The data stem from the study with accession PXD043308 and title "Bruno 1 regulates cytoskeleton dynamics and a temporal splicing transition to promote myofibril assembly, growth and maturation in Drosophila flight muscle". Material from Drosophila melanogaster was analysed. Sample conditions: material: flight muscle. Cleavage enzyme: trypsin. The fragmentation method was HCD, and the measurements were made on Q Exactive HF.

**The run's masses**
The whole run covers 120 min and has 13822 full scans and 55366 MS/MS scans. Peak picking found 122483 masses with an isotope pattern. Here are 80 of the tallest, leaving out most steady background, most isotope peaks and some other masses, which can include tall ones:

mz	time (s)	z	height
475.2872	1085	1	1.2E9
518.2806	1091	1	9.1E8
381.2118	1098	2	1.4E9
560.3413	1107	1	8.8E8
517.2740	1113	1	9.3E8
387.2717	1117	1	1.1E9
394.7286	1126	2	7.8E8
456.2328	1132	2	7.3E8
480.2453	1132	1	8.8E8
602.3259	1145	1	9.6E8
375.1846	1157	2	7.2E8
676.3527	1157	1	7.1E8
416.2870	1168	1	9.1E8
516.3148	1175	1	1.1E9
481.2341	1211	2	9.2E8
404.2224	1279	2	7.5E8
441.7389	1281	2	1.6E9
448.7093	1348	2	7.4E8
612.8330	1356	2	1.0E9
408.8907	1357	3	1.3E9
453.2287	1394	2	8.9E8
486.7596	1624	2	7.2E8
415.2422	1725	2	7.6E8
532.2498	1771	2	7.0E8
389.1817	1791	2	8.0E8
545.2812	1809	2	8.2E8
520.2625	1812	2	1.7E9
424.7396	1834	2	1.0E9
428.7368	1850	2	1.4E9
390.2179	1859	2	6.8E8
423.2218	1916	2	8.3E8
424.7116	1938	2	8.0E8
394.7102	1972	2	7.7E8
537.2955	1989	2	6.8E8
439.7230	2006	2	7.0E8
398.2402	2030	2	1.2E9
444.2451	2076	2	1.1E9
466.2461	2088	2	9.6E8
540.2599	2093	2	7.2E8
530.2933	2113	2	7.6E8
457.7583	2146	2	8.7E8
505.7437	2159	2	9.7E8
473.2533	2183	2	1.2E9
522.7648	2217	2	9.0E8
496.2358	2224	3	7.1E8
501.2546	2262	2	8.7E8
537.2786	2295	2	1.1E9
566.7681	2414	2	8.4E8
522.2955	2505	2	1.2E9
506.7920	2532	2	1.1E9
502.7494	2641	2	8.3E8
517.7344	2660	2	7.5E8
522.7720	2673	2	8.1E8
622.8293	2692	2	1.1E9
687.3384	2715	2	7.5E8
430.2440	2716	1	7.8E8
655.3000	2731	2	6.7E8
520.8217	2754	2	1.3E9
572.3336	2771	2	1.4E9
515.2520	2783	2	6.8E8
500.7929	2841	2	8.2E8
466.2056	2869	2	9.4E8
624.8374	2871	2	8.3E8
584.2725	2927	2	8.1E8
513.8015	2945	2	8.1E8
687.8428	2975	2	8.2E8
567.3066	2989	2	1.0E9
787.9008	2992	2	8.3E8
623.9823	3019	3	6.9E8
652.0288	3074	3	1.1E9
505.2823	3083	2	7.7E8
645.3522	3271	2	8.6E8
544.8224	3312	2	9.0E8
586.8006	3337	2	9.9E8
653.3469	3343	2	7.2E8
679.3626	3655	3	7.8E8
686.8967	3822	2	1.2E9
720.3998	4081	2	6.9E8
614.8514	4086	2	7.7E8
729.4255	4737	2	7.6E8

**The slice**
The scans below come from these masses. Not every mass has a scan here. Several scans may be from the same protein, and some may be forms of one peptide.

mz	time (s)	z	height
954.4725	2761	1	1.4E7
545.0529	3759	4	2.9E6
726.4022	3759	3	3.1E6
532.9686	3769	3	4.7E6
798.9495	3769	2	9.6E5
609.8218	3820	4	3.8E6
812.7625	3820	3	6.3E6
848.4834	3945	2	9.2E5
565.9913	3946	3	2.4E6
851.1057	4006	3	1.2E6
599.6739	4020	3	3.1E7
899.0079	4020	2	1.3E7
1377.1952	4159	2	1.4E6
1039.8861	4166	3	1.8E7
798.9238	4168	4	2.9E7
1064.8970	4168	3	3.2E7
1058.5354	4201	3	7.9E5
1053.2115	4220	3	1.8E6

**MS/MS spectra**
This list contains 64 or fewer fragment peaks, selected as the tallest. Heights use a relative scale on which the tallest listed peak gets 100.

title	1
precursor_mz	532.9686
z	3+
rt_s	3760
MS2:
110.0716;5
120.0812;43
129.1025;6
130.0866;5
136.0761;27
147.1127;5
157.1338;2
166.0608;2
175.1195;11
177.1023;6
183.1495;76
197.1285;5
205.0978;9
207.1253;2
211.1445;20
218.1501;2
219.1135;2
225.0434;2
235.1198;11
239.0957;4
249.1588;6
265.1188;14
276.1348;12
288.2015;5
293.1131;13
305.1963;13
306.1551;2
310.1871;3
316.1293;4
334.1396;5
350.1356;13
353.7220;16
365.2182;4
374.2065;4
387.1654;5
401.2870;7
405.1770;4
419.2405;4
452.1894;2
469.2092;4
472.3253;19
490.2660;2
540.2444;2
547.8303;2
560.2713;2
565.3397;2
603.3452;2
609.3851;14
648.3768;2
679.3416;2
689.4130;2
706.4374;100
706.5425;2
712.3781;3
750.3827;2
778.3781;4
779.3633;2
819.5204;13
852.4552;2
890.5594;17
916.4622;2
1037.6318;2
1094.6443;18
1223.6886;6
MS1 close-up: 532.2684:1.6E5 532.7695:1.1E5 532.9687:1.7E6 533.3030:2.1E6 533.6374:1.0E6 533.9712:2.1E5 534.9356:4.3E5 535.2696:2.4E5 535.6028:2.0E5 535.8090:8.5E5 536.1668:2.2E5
Best candidate: PIYEGFALPHAILR - 99%
Marked peaks: 175.1195 [y1]; 288.2015 [y2]; 401.2870 [y3]; 472.3253 [y4]; 609.3851 [y5]; 305.1963 [y5²⁺]; 706.4374 [y6]; 353.7220 [y6²⁺]; 819.5204 [y7]; 890.5594 [y8]; 1037.6318 [y9]; 1094.6443 [y10]; 547.8303 [y10²⁺]; 1223.6886 [y11]; 211.1445 [b2]; 374.2065 [b3]; 560.2713 [b5]; 778.3781 [b7]; 689.4130 [y6-NH3]; 603.3452 [y11-H2O²⁺]; 183.1495 [a2]; 750.3827 [a7]; 177.1023 [int GF-CO]; 205.0978 [int GF]; 207.1253 [int PH-CO]; 219.1135 [int FA]; 235.1198 [int PH]; 265.1188 [int YE-CO]; 276.1348 [int GFA]; 293.1131 [int YE]; 306.1551 [int PHA]; 316.1293 [int EGF-H2O]; 334.1396 [int EGF]; 350.1356 [int YEG]; 405.1770 [int EGFA]; 419.2405 [int ALPH]; 110.0716 [imm(H)]; 120.0812 [imm(F)]; 136.0761 [imm(Y)]

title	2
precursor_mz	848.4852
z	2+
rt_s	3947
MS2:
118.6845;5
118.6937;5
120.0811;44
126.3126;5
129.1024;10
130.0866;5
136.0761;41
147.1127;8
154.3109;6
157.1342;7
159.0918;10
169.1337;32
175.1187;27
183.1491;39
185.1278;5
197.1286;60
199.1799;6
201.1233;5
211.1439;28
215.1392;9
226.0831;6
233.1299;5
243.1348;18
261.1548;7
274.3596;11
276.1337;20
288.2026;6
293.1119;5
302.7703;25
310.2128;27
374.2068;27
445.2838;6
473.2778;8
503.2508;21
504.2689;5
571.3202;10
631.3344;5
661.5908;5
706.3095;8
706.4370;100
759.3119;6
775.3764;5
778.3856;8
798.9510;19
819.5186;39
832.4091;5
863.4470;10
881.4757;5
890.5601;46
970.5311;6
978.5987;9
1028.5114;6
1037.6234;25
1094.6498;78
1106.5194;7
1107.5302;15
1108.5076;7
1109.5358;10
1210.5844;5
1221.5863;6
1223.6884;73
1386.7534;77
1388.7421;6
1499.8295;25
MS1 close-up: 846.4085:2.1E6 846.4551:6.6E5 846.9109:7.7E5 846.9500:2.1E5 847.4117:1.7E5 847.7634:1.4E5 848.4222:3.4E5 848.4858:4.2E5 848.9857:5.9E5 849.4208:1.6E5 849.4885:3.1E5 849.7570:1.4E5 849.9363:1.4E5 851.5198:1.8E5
Against scan 1, this peptide measures about 99.07 Da heavier. Recurring here: scan 1's y1, y2, y6, y7, y8, y9, y10 and y11. Shifted by that mass: that scan's b2 to 310.2128 (b3 here), b3 to 473.2778 (b4 here).
Best candidate: VPIYEGFALPHAILR - 99%
Marked peaks: 175.1187 [y1]; 288.2026 [y2]; 706.4370 [y6]; 819.5186 [y7]; 890.5601 [y8]; 1037.6234 [y9]; 1094.6498 [y10]; 1223.6884 [y11]; 1386.7534 [y12]; 1499.8295 [y13]; 798.9510 [y14²⁺]; 197.1286 [b2]; 310.2128 [b3]; 473.2778 [b4]; 169.1337 [a2]; 445.2838 [a4]; 157.1342 [int AL-CO]; 183.1491 [int PI-CO]; 185.1278 [int AL]; 211.1439 [int PI]; 276.1337 [int GFA]; 293.1119 [int YE]; 374.2068 [int PIY]; 503.2508 [int PIYE]; 120.0811 [imm(F)]; 136.0761 [imm(Y)]

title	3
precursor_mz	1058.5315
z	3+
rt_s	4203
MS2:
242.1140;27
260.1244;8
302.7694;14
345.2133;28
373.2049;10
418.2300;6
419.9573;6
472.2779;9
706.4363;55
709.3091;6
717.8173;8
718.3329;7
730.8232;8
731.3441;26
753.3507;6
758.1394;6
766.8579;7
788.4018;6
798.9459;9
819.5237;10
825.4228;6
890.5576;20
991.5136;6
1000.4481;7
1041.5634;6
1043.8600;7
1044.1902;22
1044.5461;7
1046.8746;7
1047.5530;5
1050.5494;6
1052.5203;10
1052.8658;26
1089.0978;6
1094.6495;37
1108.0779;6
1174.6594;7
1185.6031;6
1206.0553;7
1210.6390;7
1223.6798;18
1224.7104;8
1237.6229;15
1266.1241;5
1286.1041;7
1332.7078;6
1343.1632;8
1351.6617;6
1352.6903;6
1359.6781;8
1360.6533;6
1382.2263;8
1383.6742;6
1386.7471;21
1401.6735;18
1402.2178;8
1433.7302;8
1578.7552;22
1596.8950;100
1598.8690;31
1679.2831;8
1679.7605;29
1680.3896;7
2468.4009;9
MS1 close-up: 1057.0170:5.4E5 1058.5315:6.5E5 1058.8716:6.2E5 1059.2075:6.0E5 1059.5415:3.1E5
Best candidate: TTGIVLDSGDGVSHTVPIYEGFALPHAILR plus a calcium ion in place of two protons (+37.947 Da), site not determined - 40%; anything else - 60%
Marked peaks: 706.4363 [y6]; 819.5237 [y7]; 890.5576 [y8]; 1094.6495 [y10]; 1223.6798 [y11]; 1386.7471 [y12]; 1596.8950 [y14]; 798.9459 [y14²⁺]; 1089.0978 [y20²⁺]; 1237.6229 [y23²⁺]; 260.1244 [b3]; 373.2049 [b4]; 472.2779 [b5]; 1351.6617 [b26²⁺]; 345.2133 [y6-NH3²⁺]; 1185.6031 [y22-NH3²⁺]; 1286.1041 [y24-H2O²⁺]; 1343.1632 [y25-NH3²⁺]; 242.1140 [b3-H2O]; 730.8232 [b15-H2O²⁺]; 1052.5203 [prec-H2O³⁺]; 1052.8658 [prec-NH3³⁺]

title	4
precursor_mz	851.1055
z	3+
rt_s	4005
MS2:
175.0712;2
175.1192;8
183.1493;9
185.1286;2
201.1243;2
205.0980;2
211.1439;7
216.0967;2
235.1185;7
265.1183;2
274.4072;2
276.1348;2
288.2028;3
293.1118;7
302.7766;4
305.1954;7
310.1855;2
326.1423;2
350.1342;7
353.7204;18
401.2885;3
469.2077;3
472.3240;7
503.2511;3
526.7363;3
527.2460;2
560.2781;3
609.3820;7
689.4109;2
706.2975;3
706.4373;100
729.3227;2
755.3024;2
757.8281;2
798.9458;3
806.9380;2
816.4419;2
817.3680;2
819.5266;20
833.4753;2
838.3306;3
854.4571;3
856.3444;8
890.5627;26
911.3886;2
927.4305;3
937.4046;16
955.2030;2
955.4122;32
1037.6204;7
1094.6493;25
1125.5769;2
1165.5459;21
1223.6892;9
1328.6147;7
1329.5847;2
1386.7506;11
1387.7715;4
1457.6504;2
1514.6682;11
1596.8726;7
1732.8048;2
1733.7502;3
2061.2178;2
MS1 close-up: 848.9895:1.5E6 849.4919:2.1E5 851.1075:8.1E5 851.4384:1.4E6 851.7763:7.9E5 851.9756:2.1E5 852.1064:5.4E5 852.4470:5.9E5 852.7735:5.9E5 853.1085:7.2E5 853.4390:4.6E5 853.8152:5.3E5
Compared with scan 2, the neutral mass is about 855.34 Da heavier. Shared peaks include scan 2's y6, y7, y8, y9, y10, y11, y12 and y14²⁺. Shifted by that mass: that scan's b3 to 1165.5459 (b12 here), b4 to 1328.6147 (b13 here).
Best candidate: DSGDGVSHTVPIYEGFALPHAILR - 99%
Marked peaks: 175.1192 [y1]; 288.2028 [y2]; 401.2885 [y3]; 472.3240 [y4]; 609.3820 [y5]; 305.1954 [y5²⁺]; 706.4373 [y6]; 353.7204 [y6²⁺]; 819.5266 [y7]; 890.5627 [y8]; 1037.6204 [y9]; 1094.6493 [y10]; 1223.6892 [y11]; 1386.7506 [y12]; 1596.8726 [y14]; 798.9458 [y14²⁺]; 755.3024 [b8]; 856.3444 [b9]; 955.4122 [b10]; 526.7363 [b11²⁺]; 1165.5459 [b12]; 1328.6147 [b13]; 1457.6504 [b14]; 729.3227 [b14²⁺]; 1514.6682 [b15]; 1732.8048 [b17]; 689.4109 [y6-NH3]; 838.3306 [b9-H2O]; 937.4046 [b10-H2O]; 469.2077 [b10-H2O²⁺]; 175.0712 [a2]; 183.1493 [int PI-CO]; 185.1286 [int AL]; 201.1243 [int TV]; 205.0980 [int GF]; 211.1439 [int PI]; 235.1185 [int PH]; 265.1183 [int YE-CO]; 276.1348 [int GFA]; 293.1118 [int YE]; 350.1342 [int YEG]; 503.2511 [int PIYE]

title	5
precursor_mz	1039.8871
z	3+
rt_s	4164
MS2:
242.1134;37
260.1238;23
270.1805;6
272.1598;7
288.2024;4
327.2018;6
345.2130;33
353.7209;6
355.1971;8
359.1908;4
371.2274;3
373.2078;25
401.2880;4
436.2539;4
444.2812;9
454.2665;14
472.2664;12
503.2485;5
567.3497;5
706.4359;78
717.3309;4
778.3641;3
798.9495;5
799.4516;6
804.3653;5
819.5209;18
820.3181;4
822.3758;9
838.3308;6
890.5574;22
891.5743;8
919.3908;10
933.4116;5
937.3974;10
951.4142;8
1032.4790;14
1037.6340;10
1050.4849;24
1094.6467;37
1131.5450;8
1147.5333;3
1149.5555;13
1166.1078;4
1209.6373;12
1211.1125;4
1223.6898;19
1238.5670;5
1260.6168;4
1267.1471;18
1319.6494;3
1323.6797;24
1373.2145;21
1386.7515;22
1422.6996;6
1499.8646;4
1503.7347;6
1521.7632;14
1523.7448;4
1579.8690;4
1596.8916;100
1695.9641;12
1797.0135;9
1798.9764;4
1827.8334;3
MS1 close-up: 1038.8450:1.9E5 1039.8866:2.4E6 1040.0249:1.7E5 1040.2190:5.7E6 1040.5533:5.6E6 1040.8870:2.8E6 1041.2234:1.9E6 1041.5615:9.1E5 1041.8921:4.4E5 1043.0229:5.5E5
Relative to scan 4, this peptide measures about 566.34 Da heavier. Recurring here: scan 4's y7, y8, y9, y10, y11, y12, y14 and y14²⁺. Shifted by that mass: that scan's b9 to 1422.6996 (b15 here), b10 to 1521.7632 (b16 here).
Best candidate: TTGIVLDSGD(-h2o)GVSHTVPIYEGFALPHAILR - 60%; TTGIVLDSGDGVS(-h2o)HTVPIYEGFALPHAILR - 15%; anything else - 25%
The fragments leave the site open.
Marked peaks, taking the likeliest candidate: 288.2024 [y2]; 401.2880 [y3]; 706.4359 [y6]; 353.7209 [y6²⁺]; 819.5209 [y7]; 890.5574 [y8]; 1037.6340 [y9]; 1094.6467 [y10]; 1223.6898 [y11]; 1386.7515 [y12]; 1596.8916 [y14]; 798.9495 [y14²⁺]; 1695.9641 [y15]; 1797.0135 [y16]; 1166.1078 [y22²⁺]; 1209.6373 [y23²⁺]; 1267.1471 [y24²⁺]; 1373.2145 [y26²⁺]; 260.1238 [b3]; 373.2078 [b4]; 1422.6996 [b15]; 1521.7632 [b16]; 1323.6797 [b26²⁺]; 345.2130 [y6-NH3²⁺]; 1579.8690 [y14-NH3]; 242.1134 [b3-H2O]; 355.1971 [b4-H2O]; 454.2665 [b5-H2O]; 567.3497 [b6-H2O]; 1503.7347 [b16-H2O]; 270.1805 [int GIV]; 272.1598 [int TGI]; 371.2274 [int TGIV]; 503.2485 [int PIYE]; 799.4516 [y14²⁺ iso1]

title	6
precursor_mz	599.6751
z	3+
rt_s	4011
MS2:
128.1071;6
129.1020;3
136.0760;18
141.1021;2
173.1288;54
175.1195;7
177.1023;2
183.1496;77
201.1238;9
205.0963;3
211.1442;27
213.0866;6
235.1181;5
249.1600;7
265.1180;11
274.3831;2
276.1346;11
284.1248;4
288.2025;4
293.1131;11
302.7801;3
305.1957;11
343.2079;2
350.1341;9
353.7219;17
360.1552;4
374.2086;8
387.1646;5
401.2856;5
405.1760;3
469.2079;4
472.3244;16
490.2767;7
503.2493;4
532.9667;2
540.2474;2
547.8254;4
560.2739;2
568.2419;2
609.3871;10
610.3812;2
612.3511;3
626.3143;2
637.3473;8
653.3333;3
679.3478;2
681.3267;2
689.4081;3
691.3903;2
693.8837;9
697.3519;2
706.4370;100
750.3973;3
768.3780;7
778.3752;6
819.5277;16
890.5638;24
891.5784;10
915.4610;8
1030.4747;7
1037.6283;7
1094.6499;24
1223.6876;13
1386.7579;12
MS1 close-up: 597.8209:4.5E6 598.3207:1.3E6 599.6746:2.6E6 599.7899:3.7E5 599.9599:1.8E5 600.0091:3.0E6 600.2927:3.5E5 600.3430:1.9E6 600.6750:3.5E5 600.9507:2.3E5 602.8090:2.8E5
Against scan 2, the neutral mass is about 101.05 Da heavier. Shared peaks include scan 2's y2, y6, y7, y8, y9, y10, y11 and y12.
Best candidate: TVPIYEGFALPHAILR - 99%
Marked peaks: 175.1195 [y1]; 288.2025 [y2]; 401.2856 [y3]; 472.3244 [y4]; 609.3871 [y5]; 305.1957 [y5²⁺]; 706.4370 [y6]; 353.7219 [y6²⁺]; 819.5277 [y7]; 890.5638 [y8]; 1037.6283 [y9]; 1094.6499 [y10]; 547.8254 [y10²⁺]; 1223.6876 [y11]; 612.3511 [y11²⁺]; 1386.7579 [y12]; 693.8837 [y12²⁺]; 532.9667 [y14³⁺]; 201.1238 [b2]; 689.4081 [y6-NH3]; 173.1288 [a2]; 177.1023 [int GF-CO]; 183.1496 [int PI-CO]; 205.0963 [int GF]; 211.1442 [int PI]; 235.1181 [int PH]; 265.1180 [int YE-CO]; 276.1346 [int GFA]; 293.1131 [int YE]; 350.1341 [int YEG]; 374.2086 [int PIY]; 405.1760 [int EGFA]; 503.2493 [int PIYE]; 560.2739 [int PIYEG]; 136.0760 [imm(Y)]

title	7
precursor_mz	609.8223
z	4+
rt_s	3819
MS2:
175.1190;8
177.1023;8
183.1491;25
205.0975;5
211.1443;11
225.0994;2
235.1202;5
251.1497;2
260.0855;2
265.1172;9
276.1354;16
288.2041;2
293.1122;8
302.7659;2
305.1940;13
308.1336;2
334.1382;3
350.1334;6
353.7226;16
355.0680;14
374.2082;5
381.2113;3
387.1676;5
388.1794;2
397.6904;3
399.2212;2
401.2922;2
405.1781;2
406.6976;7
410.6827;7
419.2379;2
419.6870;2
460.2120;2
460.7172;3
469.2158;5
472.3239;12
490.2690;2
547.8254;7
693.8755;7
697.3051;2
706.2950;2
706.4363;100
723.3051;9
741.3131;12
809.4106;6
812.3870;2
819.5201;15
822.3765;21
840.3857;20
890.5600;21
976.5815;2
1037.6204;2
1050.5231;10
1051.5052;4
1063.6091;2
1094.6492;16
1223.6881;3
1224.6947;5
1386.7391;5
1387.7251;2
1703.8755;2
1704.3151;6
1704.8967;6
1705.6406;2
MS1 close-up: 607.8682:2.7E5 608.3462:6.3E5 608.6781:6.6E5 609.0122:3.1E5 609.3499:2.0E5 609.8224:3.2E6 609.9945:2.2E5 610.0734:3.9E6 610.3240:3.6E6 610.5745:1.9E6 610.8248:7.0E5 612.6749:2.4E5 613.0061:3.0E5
Compared with scan 4, this peptide measures about 115.03 Da lighter. Recurring here: scan 4's y6, y6²⁺, y7, y8, y9, y10, y11 and y12. Shifted by that mass, divided by the ion's charge: scan 4's b9 to 741.3131 (b8 here), b10 to 840.3857 (b9 here), b11²⁺ to 469.2158 (b10²⁺ here), b12 to 1050.5231 (b11 here).
Best candidate: SGDGVSHTVPIYEGFALPHAILR - 99%
Marked peaks: 175.1190 [y1]; 288.2041 [y2]; 401.2922 [y3]; 472.3239 [y4]; 305.1940 [y5²⁺]; 706.4363 [y6]; 353.7226 [y6²⁺]; 819.5201 [y7]; 890.5600 [y8]; 1037.6204 [y9]; 1094.6492 [y10]; 547.8254 [y10²⁺]; 1223.6881 [y11]; 1386.7391 [y12]; 693.8755 [y12²⁺]; 260.0855 [b3]; 741.3131 [b8]; 840.3857 [b9]; 469.2158 [b10²⁺]; 1050.5231 [b11]; 723.3051 [b8-H2O]; 822.3765 [b9-H2O]; 460.2120 [b10-H2O²⁺]; 812.3870 [a9]; 177.1023 [int GF-CO]; 183.1491 [int PI-CO]; 205.0975 [int GF]; 211.1443 [int PI]; 225.0994 [int SH]; 235.1202 [int PH]; 265.1172 [int YE-CO]; 276.1354 [int GFA]; 293.1122 [int YE]; 334.1382 [int EGF]; 350.1334 [int YEG]; 374.2082 [int PIY]; 405.1781 [int EGFA]; 419.2379 [int ALPH]

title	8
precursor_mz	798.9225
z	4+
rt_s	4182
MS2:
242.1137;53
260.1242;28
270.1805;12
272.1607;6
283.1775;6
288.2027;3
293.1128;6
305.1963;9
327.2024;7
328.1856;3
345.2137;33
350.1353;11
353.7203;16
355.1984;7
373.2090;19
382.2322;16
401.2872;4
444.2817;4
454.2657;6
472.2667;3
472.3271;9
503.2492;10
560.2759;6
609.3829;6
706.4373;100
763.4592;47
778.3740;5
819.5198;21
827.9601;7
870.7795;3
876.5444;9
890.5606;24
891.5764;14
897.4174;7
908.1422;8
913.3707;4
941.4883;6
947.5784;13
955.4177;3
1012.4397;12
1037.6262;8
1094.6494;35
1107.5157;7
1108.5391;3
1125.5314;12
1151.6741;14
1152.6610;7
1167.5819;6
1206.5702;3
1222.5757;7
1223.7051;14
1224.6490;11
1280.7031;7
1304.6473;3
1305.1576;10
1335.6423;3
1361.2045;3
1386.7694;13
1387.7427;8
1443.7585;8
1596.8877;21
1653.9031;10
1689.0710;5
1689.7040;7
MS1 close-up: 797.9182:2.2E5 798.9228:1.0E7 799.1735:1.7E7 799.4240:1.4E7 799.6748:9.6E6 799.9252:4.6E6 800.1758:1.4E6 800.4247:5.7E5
Compared with scan 4, this peptide measures about 641.37 Da heavier. The peaks in common include that scan's y6²⁺, y7, y8, y9, y10, y11, y12 and y14.
Best candidate: TTGIVLDSGDGVSH(cam)TVPIYEGFALPHAILR - 55%; TTGIVLD(cam)SGDGVSHTVPIYEGFALPHAILR - 5%; anything else - 40%
The fragments leave the site open.
Marked peaks, taking the likeliest candidate: 288.2027 [y2]; 401.2872 [y3]; 472.3271 [y4]; 609.3829 [y5]; 305.1963 [y5²⁺]; 706.4373 [y6]; 353.7203 [y6²⁺]; 819.5198 [y7]; 890.5606 [y8]; 1037.6262 [y9]; 1094.6494 [y10]; 1223.7051 [y11]; 1386.7694 [y12]; 1596.8877 [y14]; 1304.6473 [y24²⁺]; 260.1242 [b3]; 373.2090 [b4]; 345.2137 [y6-NH3²⁺]; 242.1137 [b3-H2O]; 355.1984 [b4-H2O]; 454.2657 [b5-H2O]; 270.1805 [int GIV]; 272.1607 [int TGI]; 293.1128 [int YE]; 328.1856 [int VLD]; 350.1353 [int YEG]; 503.2492 [int PIYE]; 560.2759 [int PIYEG]; 1305.1576 [y24²⁺ iso1]

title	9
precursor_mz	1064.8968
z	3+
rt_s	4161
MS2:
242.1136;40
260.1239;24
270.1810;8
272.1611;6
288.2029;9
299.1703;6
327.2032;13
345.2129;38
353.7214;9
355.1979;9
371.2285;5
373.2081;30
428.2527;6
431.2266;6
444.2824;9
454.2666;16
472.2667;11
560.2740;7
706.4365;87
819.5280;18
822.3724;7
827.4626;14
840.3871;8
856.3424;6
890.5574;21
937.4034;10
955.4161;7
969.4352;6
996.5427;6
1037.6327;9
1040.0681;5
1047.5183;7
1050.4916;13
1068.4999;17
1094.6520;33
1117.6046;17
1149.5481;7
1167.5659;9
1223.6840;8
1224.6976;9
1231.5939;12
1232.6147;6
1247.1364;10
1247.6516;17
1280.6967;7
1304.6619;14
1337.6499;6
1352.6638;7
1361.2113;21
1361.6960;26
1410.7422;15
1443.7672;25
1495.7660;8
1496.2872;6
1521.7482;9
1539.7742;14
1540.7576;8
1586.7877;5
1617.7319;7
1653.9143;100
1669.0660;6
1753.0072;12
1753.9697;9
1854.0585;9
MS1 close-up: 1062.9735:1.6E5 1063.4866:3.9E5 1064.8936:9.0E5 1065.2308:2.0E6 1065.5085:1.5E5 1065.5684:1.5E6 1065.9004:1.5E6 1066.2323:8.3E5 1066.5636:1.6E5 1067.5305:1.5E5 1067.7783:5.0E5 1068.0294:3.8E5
Against scan 4, the neutral mass is about 641.37 Da heavier. Shared peaks include scan 4's y2, y6, y6²⁺, y7, y8, y9 and y10.
Best candidate: TTGIVLDSGDGVSHTVPIYE(cam)GFALPHAILR - 70%; anything else - 30%
Marked peaks: 288.2029 [y2]; 706.4365 [y6]; 353.7214 [y6²⁺]; 819.5280 [y7]; 890.5574 [y8]; 1037.6327 [y9]; 1094.6520 [y10]; 1280.6967 [y11]; 1443.7672 [y12]; 1653.9143 [y14]; 827.4626 [y14²⁺]; 1753.0072 [y15]; 1854.0585 [y16]; 1117.6046 [y20²⁺]; 1247.1364 [y23²⁺]; 1304.6619 [y24²⁺]; 1361.2113 [y25²⁺]; 1410.7422 [y26²⁺]; 1495.7660 [y28²⁺]; 260.1239 [b3]; 373.2081 [b4]; 1539.7742 [b16]; 345.2129 [y6-NH3²⁺]; 1352.6638 [y25-NH3²⁺]; 242.1136 [b3-H2O]; 355.1979 [b4-H2O]; 454.2666 [b5-H2O]; 1521.7482 [b16-H2O]; 270.1810 [int GIV]; 272.1611 [int TGI]; 371.2285 [int TGIV]; 560.2740 [int PIYE(cam)]

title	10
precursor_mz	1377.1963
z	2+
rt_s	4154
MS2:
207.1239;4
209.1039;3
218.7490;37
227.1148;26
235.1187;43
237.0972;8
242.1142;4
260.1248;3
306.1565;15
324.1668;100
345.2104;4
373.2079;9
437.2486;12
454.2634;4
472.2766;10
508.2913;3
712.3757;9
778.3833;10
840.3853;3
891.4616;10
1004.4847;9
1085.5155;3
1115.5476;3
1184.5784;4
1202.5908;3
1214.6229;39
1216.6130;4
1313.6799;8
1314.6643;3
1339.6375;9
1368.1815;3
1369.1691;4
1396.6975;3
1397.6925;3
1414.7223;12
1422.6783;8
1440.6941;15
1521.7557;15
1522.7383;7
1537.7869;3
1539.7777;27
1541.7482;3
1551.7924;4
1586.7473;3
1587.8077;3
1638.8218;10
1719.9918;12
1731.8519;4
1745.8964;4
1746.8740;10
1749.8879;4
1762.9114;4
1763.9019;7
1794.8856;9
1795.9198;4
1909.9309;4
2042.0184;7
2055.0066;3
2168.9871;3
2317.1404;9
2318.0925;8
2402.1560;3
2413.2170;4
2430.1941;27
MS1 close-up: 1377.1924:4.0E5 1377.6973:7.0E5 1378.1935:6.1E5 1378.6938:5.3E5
Best candidate: TTGIVLDSGDGVSHTVPIYEGFALPHA - 99%
Marked peaks: 227.1148 [y2]; 324.1668 [y3]; 437.2486 [y4]; 508.2913 [y5]; 712.3757 [y7]; 1004.4847 [y9]; 1214.6229 [y11]; 1313.6799 [y12]; 1414.7223 [y13]; 1551.7924 [y14]; 1638.8218 [y15]; 1794.8856 [y17]; 1909.9309 [y18]; 2168.9871 [y21]; 260.1248 [b3]; 373.2079 [b4]; 472.2766 [b5]; 1115.5476 [b12]; 1202.5908 [b13]; 1339.6375 [b14]; 1440.6941 [b15]; 1539.7777 [b16]; 1749.8879 [b18]; 2042.0184 [b20]; 2317.1404 [b23]; 2430.1941 [b24]; 209.1039 [y2-H2O]; 306.1565 [y3-H2O]; 242.1142 [b3-H2O]; 454.2634 [b5-H2O]; 1184.5784 [b13-H2O]; 1422.6783 [b15-H2O]; 1521.7557 [b16-H2O]; 345.2104 [a4]; 1368.1815 [prec-H2O²⁺]; 207.1239 [int PH-CO]; 235.1187 [int PH]

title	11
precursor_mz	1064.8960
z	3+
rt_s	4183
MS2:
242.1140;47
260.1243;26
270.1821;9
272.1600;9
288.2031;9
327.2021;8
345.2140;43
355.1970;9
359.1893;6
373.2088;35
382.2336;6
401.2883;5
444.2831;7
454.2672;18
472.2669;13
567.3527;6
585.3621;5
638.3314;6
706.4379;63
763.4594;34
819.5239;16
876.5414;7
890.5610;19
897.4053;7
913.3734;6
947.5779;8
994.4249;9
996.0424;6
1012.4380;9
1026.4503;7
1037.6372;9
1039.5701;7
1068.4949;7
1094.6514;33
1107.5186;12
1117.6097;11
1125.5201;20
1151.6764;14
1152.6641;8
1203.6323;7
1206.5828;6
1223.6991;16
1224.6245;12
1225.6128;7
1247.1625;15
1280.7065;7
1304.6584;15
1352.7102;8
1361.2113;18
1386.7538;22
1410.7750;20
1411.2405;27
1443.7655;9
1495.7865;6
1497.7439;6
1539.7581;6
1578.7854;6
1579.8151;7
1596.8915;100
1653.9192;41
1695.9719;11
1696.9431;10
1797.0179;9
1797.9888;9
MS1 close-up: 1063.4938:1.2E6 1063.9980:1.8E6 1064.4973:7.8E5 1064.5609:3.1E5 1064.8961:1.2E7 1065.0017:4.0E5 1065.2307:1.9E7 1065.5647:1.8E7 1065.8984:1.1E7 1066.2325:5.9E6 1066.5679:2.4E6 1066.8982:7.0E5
Against scan 4, this peptide measures about 641.37 Da heavier. The peaks in common include that scan's y6, y7, y8, y9, y10, y11, y12 and y14. Shifted by that mass: scan 4's b9 to 1497.7439 (b15 here).
Best candidate: TTGIVLDSGDGVSH(cam)TVPIYEGFALPHAILR - 90%
Marked peaks: 288.2031 [y2]; 401.2883 [y3]; 706.4379 [y6]; 819.5239 [y7]; 890.5610 [y8]; 1037.6372 [y9]; 1094.6514 [y10]; 1223.6991 [y11]; 1386.7538 [y12]; 1596.8915 [y14]; 1695.9719 [y15]; 1797.0179 [y16]; 996.0424 [y17²⁺]; 1039.5701 [y18²⁺]; 1117.6097 [y20²⁺]; 1203.6323 [y22²⁺]; 1247.1625 [y23²⁺]; 1304.6584 [y24²⁺]; 1361.2113 [y25²⁺]; 1495.7865 [y28²⁺]; 260.1243 [b3]; 373.2088 [b4]; 585.3621 [b6]; 1497.7439 [b15]; 345.2140 [y6-NH3²⁺]; 1352.7102 [y25-NH3²⁺]; 242.1140 [b3-H2O]; 355.1970 [b4-H2O]; 454.2672 [b5-H2O]; 567.3527 [b6-H2O]; 1578.7854 [b16-H2O]; 270.1821 [int GIV]; 272.1600 [int TGI]

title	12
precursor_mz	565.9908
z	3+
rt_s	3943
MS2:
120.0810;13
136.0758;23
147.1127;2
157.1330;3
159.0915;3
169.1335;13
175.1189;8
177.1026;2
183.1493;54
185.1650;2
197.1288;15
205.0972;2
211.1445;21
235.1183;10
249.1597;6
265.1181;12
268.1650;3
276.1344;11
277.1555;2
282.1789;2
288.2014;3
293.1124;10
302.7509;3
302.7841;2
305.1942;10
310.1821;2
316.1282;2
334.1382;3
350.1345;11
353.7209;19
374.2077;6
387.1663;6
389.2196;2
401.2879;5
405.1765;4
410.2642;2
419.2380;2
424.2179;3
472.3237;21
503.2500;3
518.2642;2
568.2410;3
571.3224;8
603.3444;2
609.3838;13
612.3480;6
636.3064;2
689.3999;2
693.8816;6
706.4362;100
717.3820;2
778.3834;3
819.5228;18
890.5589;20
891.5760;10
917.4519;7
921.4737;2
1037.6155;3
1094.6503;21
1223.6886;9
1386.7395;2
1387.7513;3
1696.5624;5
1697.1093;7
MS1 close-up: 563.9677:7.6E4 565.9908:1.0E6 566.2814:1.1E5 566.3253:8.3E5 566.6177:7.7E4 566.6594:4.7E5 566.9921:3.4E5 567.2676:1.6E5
Same neutral mass as scan 2, in a different charge state and at about the same time. Shared peaks include that scan's y2, y6, y7, y8, y9, y10, y11 and y12.
Best candidate: VPIYEGFALPHAILR - 99%
Marked peaks: 175.1189 [y1]; 288.2014 [y2]; 401.2879 [y3]; 472.3237 [y4]; 609.3838 [y5]; 305.1942 [y5²⁺]; 706.4362 [y6]; 353.7209 [y6²⁺]; 819.5228 [y7]; 410.2642 [y7²⁺]; 890.5589 [y8]; 1037.6155 [y9]; 1094.6503 [y10]; 1223.6886 [y11]; 612.3480 [y11²⁺]; 1386.7395 [y12]; 693.8816 [y12²⁺]; 197.1288 [b2]; 689.3999 [y6-NH3]; 603.3444 [y11-H2O²⁺]; 169.1335 [a2]; 177.1026 [int GF-CO]; 183.1493 [int PI-CO]; 205.0972 [int GF]; 211.1445 [int PI]; 235.1183 [int PH]; 249.1597 [int IY-CO]; 265.1181 [int YE-CO]; 276.1344 [int GFA]; 277.1555 [int IY]; 282.1789 [int ALP]; 293.1124 [int YE]; 316.1282 [int EGF-H2O]; 334.1382 [int EGF]; 350.1345 [int YEG]; 374.2077 [int PIY]; 389.2196 [int GFAL]; 405.1765 [int EGFA]; 419.2380 [int ALPH]; 503.2500 [int PIYE]; 120.0810 [imm(F)]; 136.0758 [imm(Y)]; 1387.7513 [y12 iso1]

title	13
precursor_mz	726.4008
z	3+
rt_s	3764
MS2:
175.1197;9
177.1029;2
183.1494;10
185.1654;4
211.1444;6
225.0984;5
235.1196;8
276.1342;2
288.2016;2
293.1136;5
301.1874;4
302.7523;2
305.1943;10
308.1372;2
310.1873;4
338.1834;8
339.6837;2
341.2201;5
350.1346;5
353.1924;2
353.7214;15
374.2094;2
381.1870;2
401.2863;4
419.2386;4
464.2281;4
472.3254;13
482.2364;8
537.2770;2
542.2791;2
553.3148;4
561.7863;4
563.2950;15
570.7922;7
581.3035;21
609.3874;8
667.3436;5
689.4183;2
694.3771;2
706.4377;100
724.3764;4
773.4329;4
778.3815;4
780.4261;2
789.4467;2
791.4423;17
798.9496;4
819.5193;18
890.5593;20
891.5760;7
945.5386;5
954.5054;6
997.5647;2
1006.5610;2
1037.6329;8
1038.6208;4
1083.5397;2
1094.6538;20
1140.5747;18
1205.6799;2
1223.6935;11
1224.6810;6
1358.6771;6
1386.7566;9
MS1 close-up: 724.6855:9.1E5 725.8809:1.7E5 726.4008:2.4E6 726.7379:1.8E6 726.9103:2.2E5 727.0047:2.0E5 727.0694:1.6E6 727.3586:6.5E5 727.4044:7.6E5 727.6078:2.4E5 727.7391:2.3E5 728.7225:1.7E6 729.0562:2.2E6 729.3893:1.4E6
Against scan 7, the neutral mass is about 259.08 Da lighter. Recurring here: scan 7's y6, y6²⁺, y7, y8, y9, y10, y11 and y12. Shifted by that mass, divided by the ion's charge: that scan's b8 to 482.2364 (b5 here), b9 to 581.3035 (b6 here), b10²⁺ to 339.6837 (b7²⁺ here), b11 to 791.4423 (b8 here).
Best candidate: GVSHTVPIYEGFALPHAILR - 99%
Marked peaks: 175.1197 [y1]; 288.2016 [y2]; 401.2863 [y3]; 472.3254 [y4]; 609.3874 [y5]; 305.1943 [y5²⁺]; 706.4377 [y6]; 353.7214 [y6²⁺]; 819.5193 [y7]; 890.5593 [y8]; 1037.6329 [y9]; 1094.6538 [y10]; 1223.6935 [y11]; 1386.7566 [y12]; 798.9496 [y14²⁺]; 381.1870 [b4]; 482.2364 [b5]; 581.3035 [b6]; 339.6837 [b7²⁺]; 791.4423 [b8]; 954.5054 [b9]; 1083.5397 [b10]; 542.2791 [b10²⁺]; 1140.5747 [b11]; 570.7922 [b11²⁺]; 1358.6771 [b13]; 689.4183 [y6-NH3]; 1205.6799 [y11-H2O]; 464.2281 [b5-H2O]; 563.2950 [b6-H2O]; 773.4329 [b8-H2O]; 561.7863 [b11-H2O²⁺]; 353.1924 [a4]; 553.3148 [a6]; 183.1494 [int PI-CO]; 211.1444 [int PI]; 225.0984 [int SH]; 235.1196 [int PH]; 276.1342 [int GFA]; 293.1136 [int YE]; 338.1834 [int HTV]; 350.1346 [int YEG]; 374.2094 [int PIY]; 419.2386 [int ALPH]

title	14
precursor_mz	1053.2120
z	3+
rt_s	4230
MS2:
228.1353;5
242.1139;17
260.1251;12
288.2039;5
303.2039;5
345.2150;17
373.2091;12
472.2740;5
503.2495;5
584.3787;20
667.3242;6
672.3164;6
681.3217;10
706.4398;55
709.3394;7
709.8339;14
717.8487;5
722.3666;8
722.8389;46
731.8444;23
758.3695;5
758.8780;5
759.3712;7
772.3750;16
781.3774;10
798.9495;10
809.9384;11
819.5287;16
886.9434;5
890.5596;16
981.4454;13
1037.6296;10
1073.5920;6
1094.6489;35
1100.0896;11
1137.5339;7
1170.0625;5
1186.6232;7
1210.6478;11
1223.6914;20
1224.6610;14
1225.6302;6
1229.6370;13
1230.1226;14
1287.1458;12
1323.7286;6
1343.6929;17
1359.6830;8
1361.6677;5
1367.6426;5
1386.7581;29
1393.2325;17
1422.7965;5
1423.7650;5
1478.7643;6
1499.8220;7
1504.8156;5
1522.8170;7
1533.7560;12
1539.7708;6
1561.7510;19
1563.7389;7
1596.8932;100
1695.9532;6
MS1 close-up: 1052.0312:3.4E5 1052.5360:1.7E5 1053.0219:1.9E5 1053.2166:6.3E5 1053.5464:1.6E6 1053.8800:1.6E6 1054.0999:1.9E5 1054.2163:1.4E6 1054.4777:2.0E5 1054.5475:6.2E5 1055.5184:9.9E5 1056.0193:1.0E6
Against scan 11, the neutral mass is about 35.05 Da lighter. Shared peaks include that scan's y7, y8, y9, y10, y11, y12, y14 and y15. Shifted by that mass, divided by the ion's charge: that scan's y23²⁺ to 1229.6370, y24²⁺ to 1287.1458, y25²⁺ to 1343.6929.
Best candidate: TTGIVLDSGDGVSHTVPIYEGFALPHAILR, carrying a sodium ion in place of a proton (+21.982 Da) at an undetermined site - 90%
Marked peaks: 288.2039 [y2]; 706.4398 [y6]; 819.5287 [y7]; 890.5596 [y8]; 1037.6296 [y9]; 1094.6489 [y10]; 1223.6914 [y11]; 1386.7581 [y12]; 1596.8932 [y14]; 798.9495 [y14²⁺]; 1695.9532 [y15]; 1229.6370 [y23²⁺]; 1287.1458 [y24²⁺]; 1343.6929 [y25²⁺]; 1393.2325 [y26²⁺]; 260.1251 [b3]; 373.2091 [b4]; 472.2740 [b5]; 981.4454 [b10]; 1137.5339 [b12]; 681.3217 [b14²⁺]; 731.8444 [b15²⁺]; 1561.7510 [b16]; 781.3774 [b16²⁺]; 1170.0625 [b23²⁺]; 242.1139 [b3-H2O]; 672.3164 [b14-H2O²⁺]; 722.8389 [b15-H2O²⁺]; 772.3750 [b16-H2O²⁺]; 345.2150 [a4]; 1533.7560 [a16]; 503.2495 [int PIYE]

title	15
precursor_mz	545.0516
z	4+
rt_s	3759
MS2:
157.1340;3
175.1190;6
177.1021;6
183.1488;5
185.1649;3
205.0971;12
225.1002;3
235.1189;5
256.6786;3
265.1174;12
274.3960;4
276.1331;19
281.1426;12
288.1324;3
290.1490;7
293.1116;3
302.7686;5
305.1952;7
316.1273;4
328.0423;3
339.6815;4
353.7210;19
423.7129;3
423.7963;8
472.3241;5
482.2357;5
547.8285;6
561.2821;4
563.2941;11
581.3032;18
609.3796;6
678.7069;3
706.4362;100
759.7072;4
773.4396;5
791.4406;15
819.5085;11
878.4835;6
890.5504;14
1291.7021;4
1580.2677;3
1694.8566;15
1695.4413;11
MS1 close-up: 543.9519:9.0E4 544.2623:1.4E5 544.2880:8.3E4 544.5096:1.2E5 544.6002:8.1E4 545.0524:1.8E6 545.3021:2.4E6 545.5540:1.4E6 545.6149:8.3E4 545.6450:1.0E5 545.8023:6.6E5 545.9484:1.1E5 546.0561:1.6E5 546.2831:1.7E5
The same neutral mass as scan 13, in a different charge state and at about the same time. Shared peaks include that scan's b8, y1, y4, y5, y5²⁺, y6, y6²⁺ and y8.
Best candidate: GVSHTVPIYEGFALPHAILR - 99%
Marked peaks: 175.1190 [y1]; 472.3241 [y4]; 609.3796 [y5]; 305.1952 [y5²⁺]; 706.4362 [y6]; 353.7210 [y6²⁺]; 890.5504 [y8]; 547.8285 [y10²⁺]; 482.2357 [b5]; 581.3032 [b6]; 339.6815 [b7²⁺]; 791.4406 [b8]; 563.2941 [b6-H2O]; 177.1021 [int GF-CO]; 205.0971 [int GF]; 225.1002 [int SH]; 235.1189 [int PH]; 265.1174 [int YE-CO]; 276.1331 [int GFA]; 293.1116 [int YE]

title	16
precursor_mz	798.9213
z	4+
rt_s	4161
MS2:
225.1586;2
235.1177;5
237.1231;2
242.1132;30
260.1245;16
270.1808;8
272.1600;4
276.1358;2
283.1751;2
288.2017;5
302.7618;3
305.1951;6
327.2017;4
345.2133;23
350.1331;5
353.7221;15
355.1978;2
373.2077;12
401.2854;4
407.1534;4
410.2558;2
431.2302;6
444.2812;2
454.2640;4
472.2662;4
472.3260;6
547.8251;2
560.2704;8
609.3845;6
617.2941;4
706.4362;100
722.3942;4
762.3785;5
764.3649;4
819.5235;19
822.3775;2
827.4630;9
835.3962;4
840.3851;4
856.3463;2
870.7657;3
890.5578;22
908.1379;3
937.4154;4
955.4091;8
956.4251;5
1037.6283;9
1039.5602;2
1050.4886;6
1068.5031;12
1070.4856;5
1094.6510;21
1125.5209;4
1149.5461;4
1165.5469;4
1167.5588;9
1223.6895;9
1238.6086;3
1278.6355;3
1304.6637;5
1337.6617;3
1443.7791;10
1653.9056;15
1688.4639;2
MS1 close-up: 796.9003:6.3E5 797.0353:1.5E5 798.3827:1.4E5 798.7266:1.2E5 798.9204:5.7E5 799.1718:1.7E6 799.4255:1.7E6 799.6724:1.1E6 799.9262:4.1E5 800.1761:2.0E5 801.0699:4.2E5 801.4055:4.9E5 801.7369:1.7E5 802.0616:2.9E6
The same neutral mass as scan 11, in a different charge state and at about the same time. A modification may sit on another residue here, which would move the fragments between the two sites. Recurring here: that scan's y3, y6, y7, y8, y9, y10, y18²⁺ and y24²⁺.
Best candidate: TTGIVLDSGDGVSHTVPIYE(cam)GFALPHAILR - 50%; anything else - 50%
Marked peaks: 288.2017 [y2]; 401.2854 [y3]; 472.3260 [y4]; 609.3845 [y5]; 305.1951 [y5²⁺]; 706.4362 [y6]; 353.7221 [y6²⁺]; 819.5235 [y7]; 890.5578 [y8]; 1037.6283 [y9]; 1094.6510 [y10]; 547.8251 [y10²⁺]; 1443.7791 [y12]; 722.3942 [y12²⁺]; 1653.9056 [y14]; 827.4630 [y14²⁺]; 1039.5602 [y18²⁺]; 1304.6637 [y24²⁺]; 260.1245 [b3]; 373.2077 [b4]; 345.2133 [y6-NH3²⁺]; 242.1132 [b3-H2O]; 355.1978 [b4-H2O]; 454.2640 [b5-H2O]; 235.1177 [int PH]; 270.1808 [int GIV]; 272.1600 [int TGI]; 276.1358 [int GFA]; 350.1331 [int YE(cam)]; 407.1534 [int YE(cam)G]; 560.2704 [int PIYE(cam)]; 617.2941 [int PIYE(cam)G]; 764.3649 [int PIYE(cam)GF]

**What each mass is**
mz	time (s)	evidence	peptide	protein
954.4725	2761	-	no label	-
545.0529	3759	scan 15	GVSHTVPIYEGFALPHAILR	Act88F
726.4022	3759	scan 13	GVSHTVPIYEGFALPHAILR	Act88F
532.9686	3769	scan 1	PIYEGFALPHAILR	Act88F
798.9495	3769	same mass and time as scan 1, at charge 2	PIYEGFALPHAILR	Act88F
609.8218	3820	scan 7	SGDGVSHTVPIYEGFALPHAILR	Act88F
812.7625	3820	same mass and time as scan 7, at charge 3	SGDGVSHTVPIYEGFALPHAILR	Act88F
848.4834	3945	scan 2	VPIYEGFALPHAILR	Act88F
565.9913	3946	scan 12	VPIYEGFALPHAILR	Act88F
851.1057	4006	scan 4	DSGDGVSHTVPIYEGFALPHAILR	Act88F
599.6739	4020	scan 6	TVPIYEGFALPHAILR	Act88F
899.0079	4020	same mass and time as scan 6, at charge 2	TVPIYEGFALPHAILR	Act88F
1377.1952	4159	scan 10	TTGIVLDSGDGVSHTVPIYEGFALPHA	Act88F
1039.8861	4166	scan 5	TTGIVLDSGD(-h2o)GVSHTVPIYEGFALPHAILR (uncertain)	Act88F, if the peptide is right
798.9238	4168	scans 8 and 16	TTGIVLDSGDGVSH(cam)TVPIYEGFALPHAILR (uncertain)	Act88F, if the peptide is right
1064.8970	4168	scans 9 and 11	TTGIVLDSGDGVSH(cam)TVPIYEGFALPHAILR	Act88F
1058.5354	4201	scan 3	TTGIVLDSGDGVSHTVPIYEGFALPHAILR + a calcium ion in place of two protons (+37.947 Da) (site open) (only a guess)	Act88F, if the peptide is right
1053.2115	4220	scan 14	TTGIVLDSGDGVSHTVPIYEGFALPHAILR with a sodium ion in place of a proton (+21.982 Da); the site is not settled	Act88F

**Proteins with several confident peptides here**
- Scans 1, 2, 4, 6, 7, 10, 11, 12, 13, 14 and 15: 8 peptides of Actin, indirect flight muscle (Act88F, P83967). These scans cover residues 149-178 of its 376 residues. Scans 3, 5, 8, 9 and 16 may belong here too.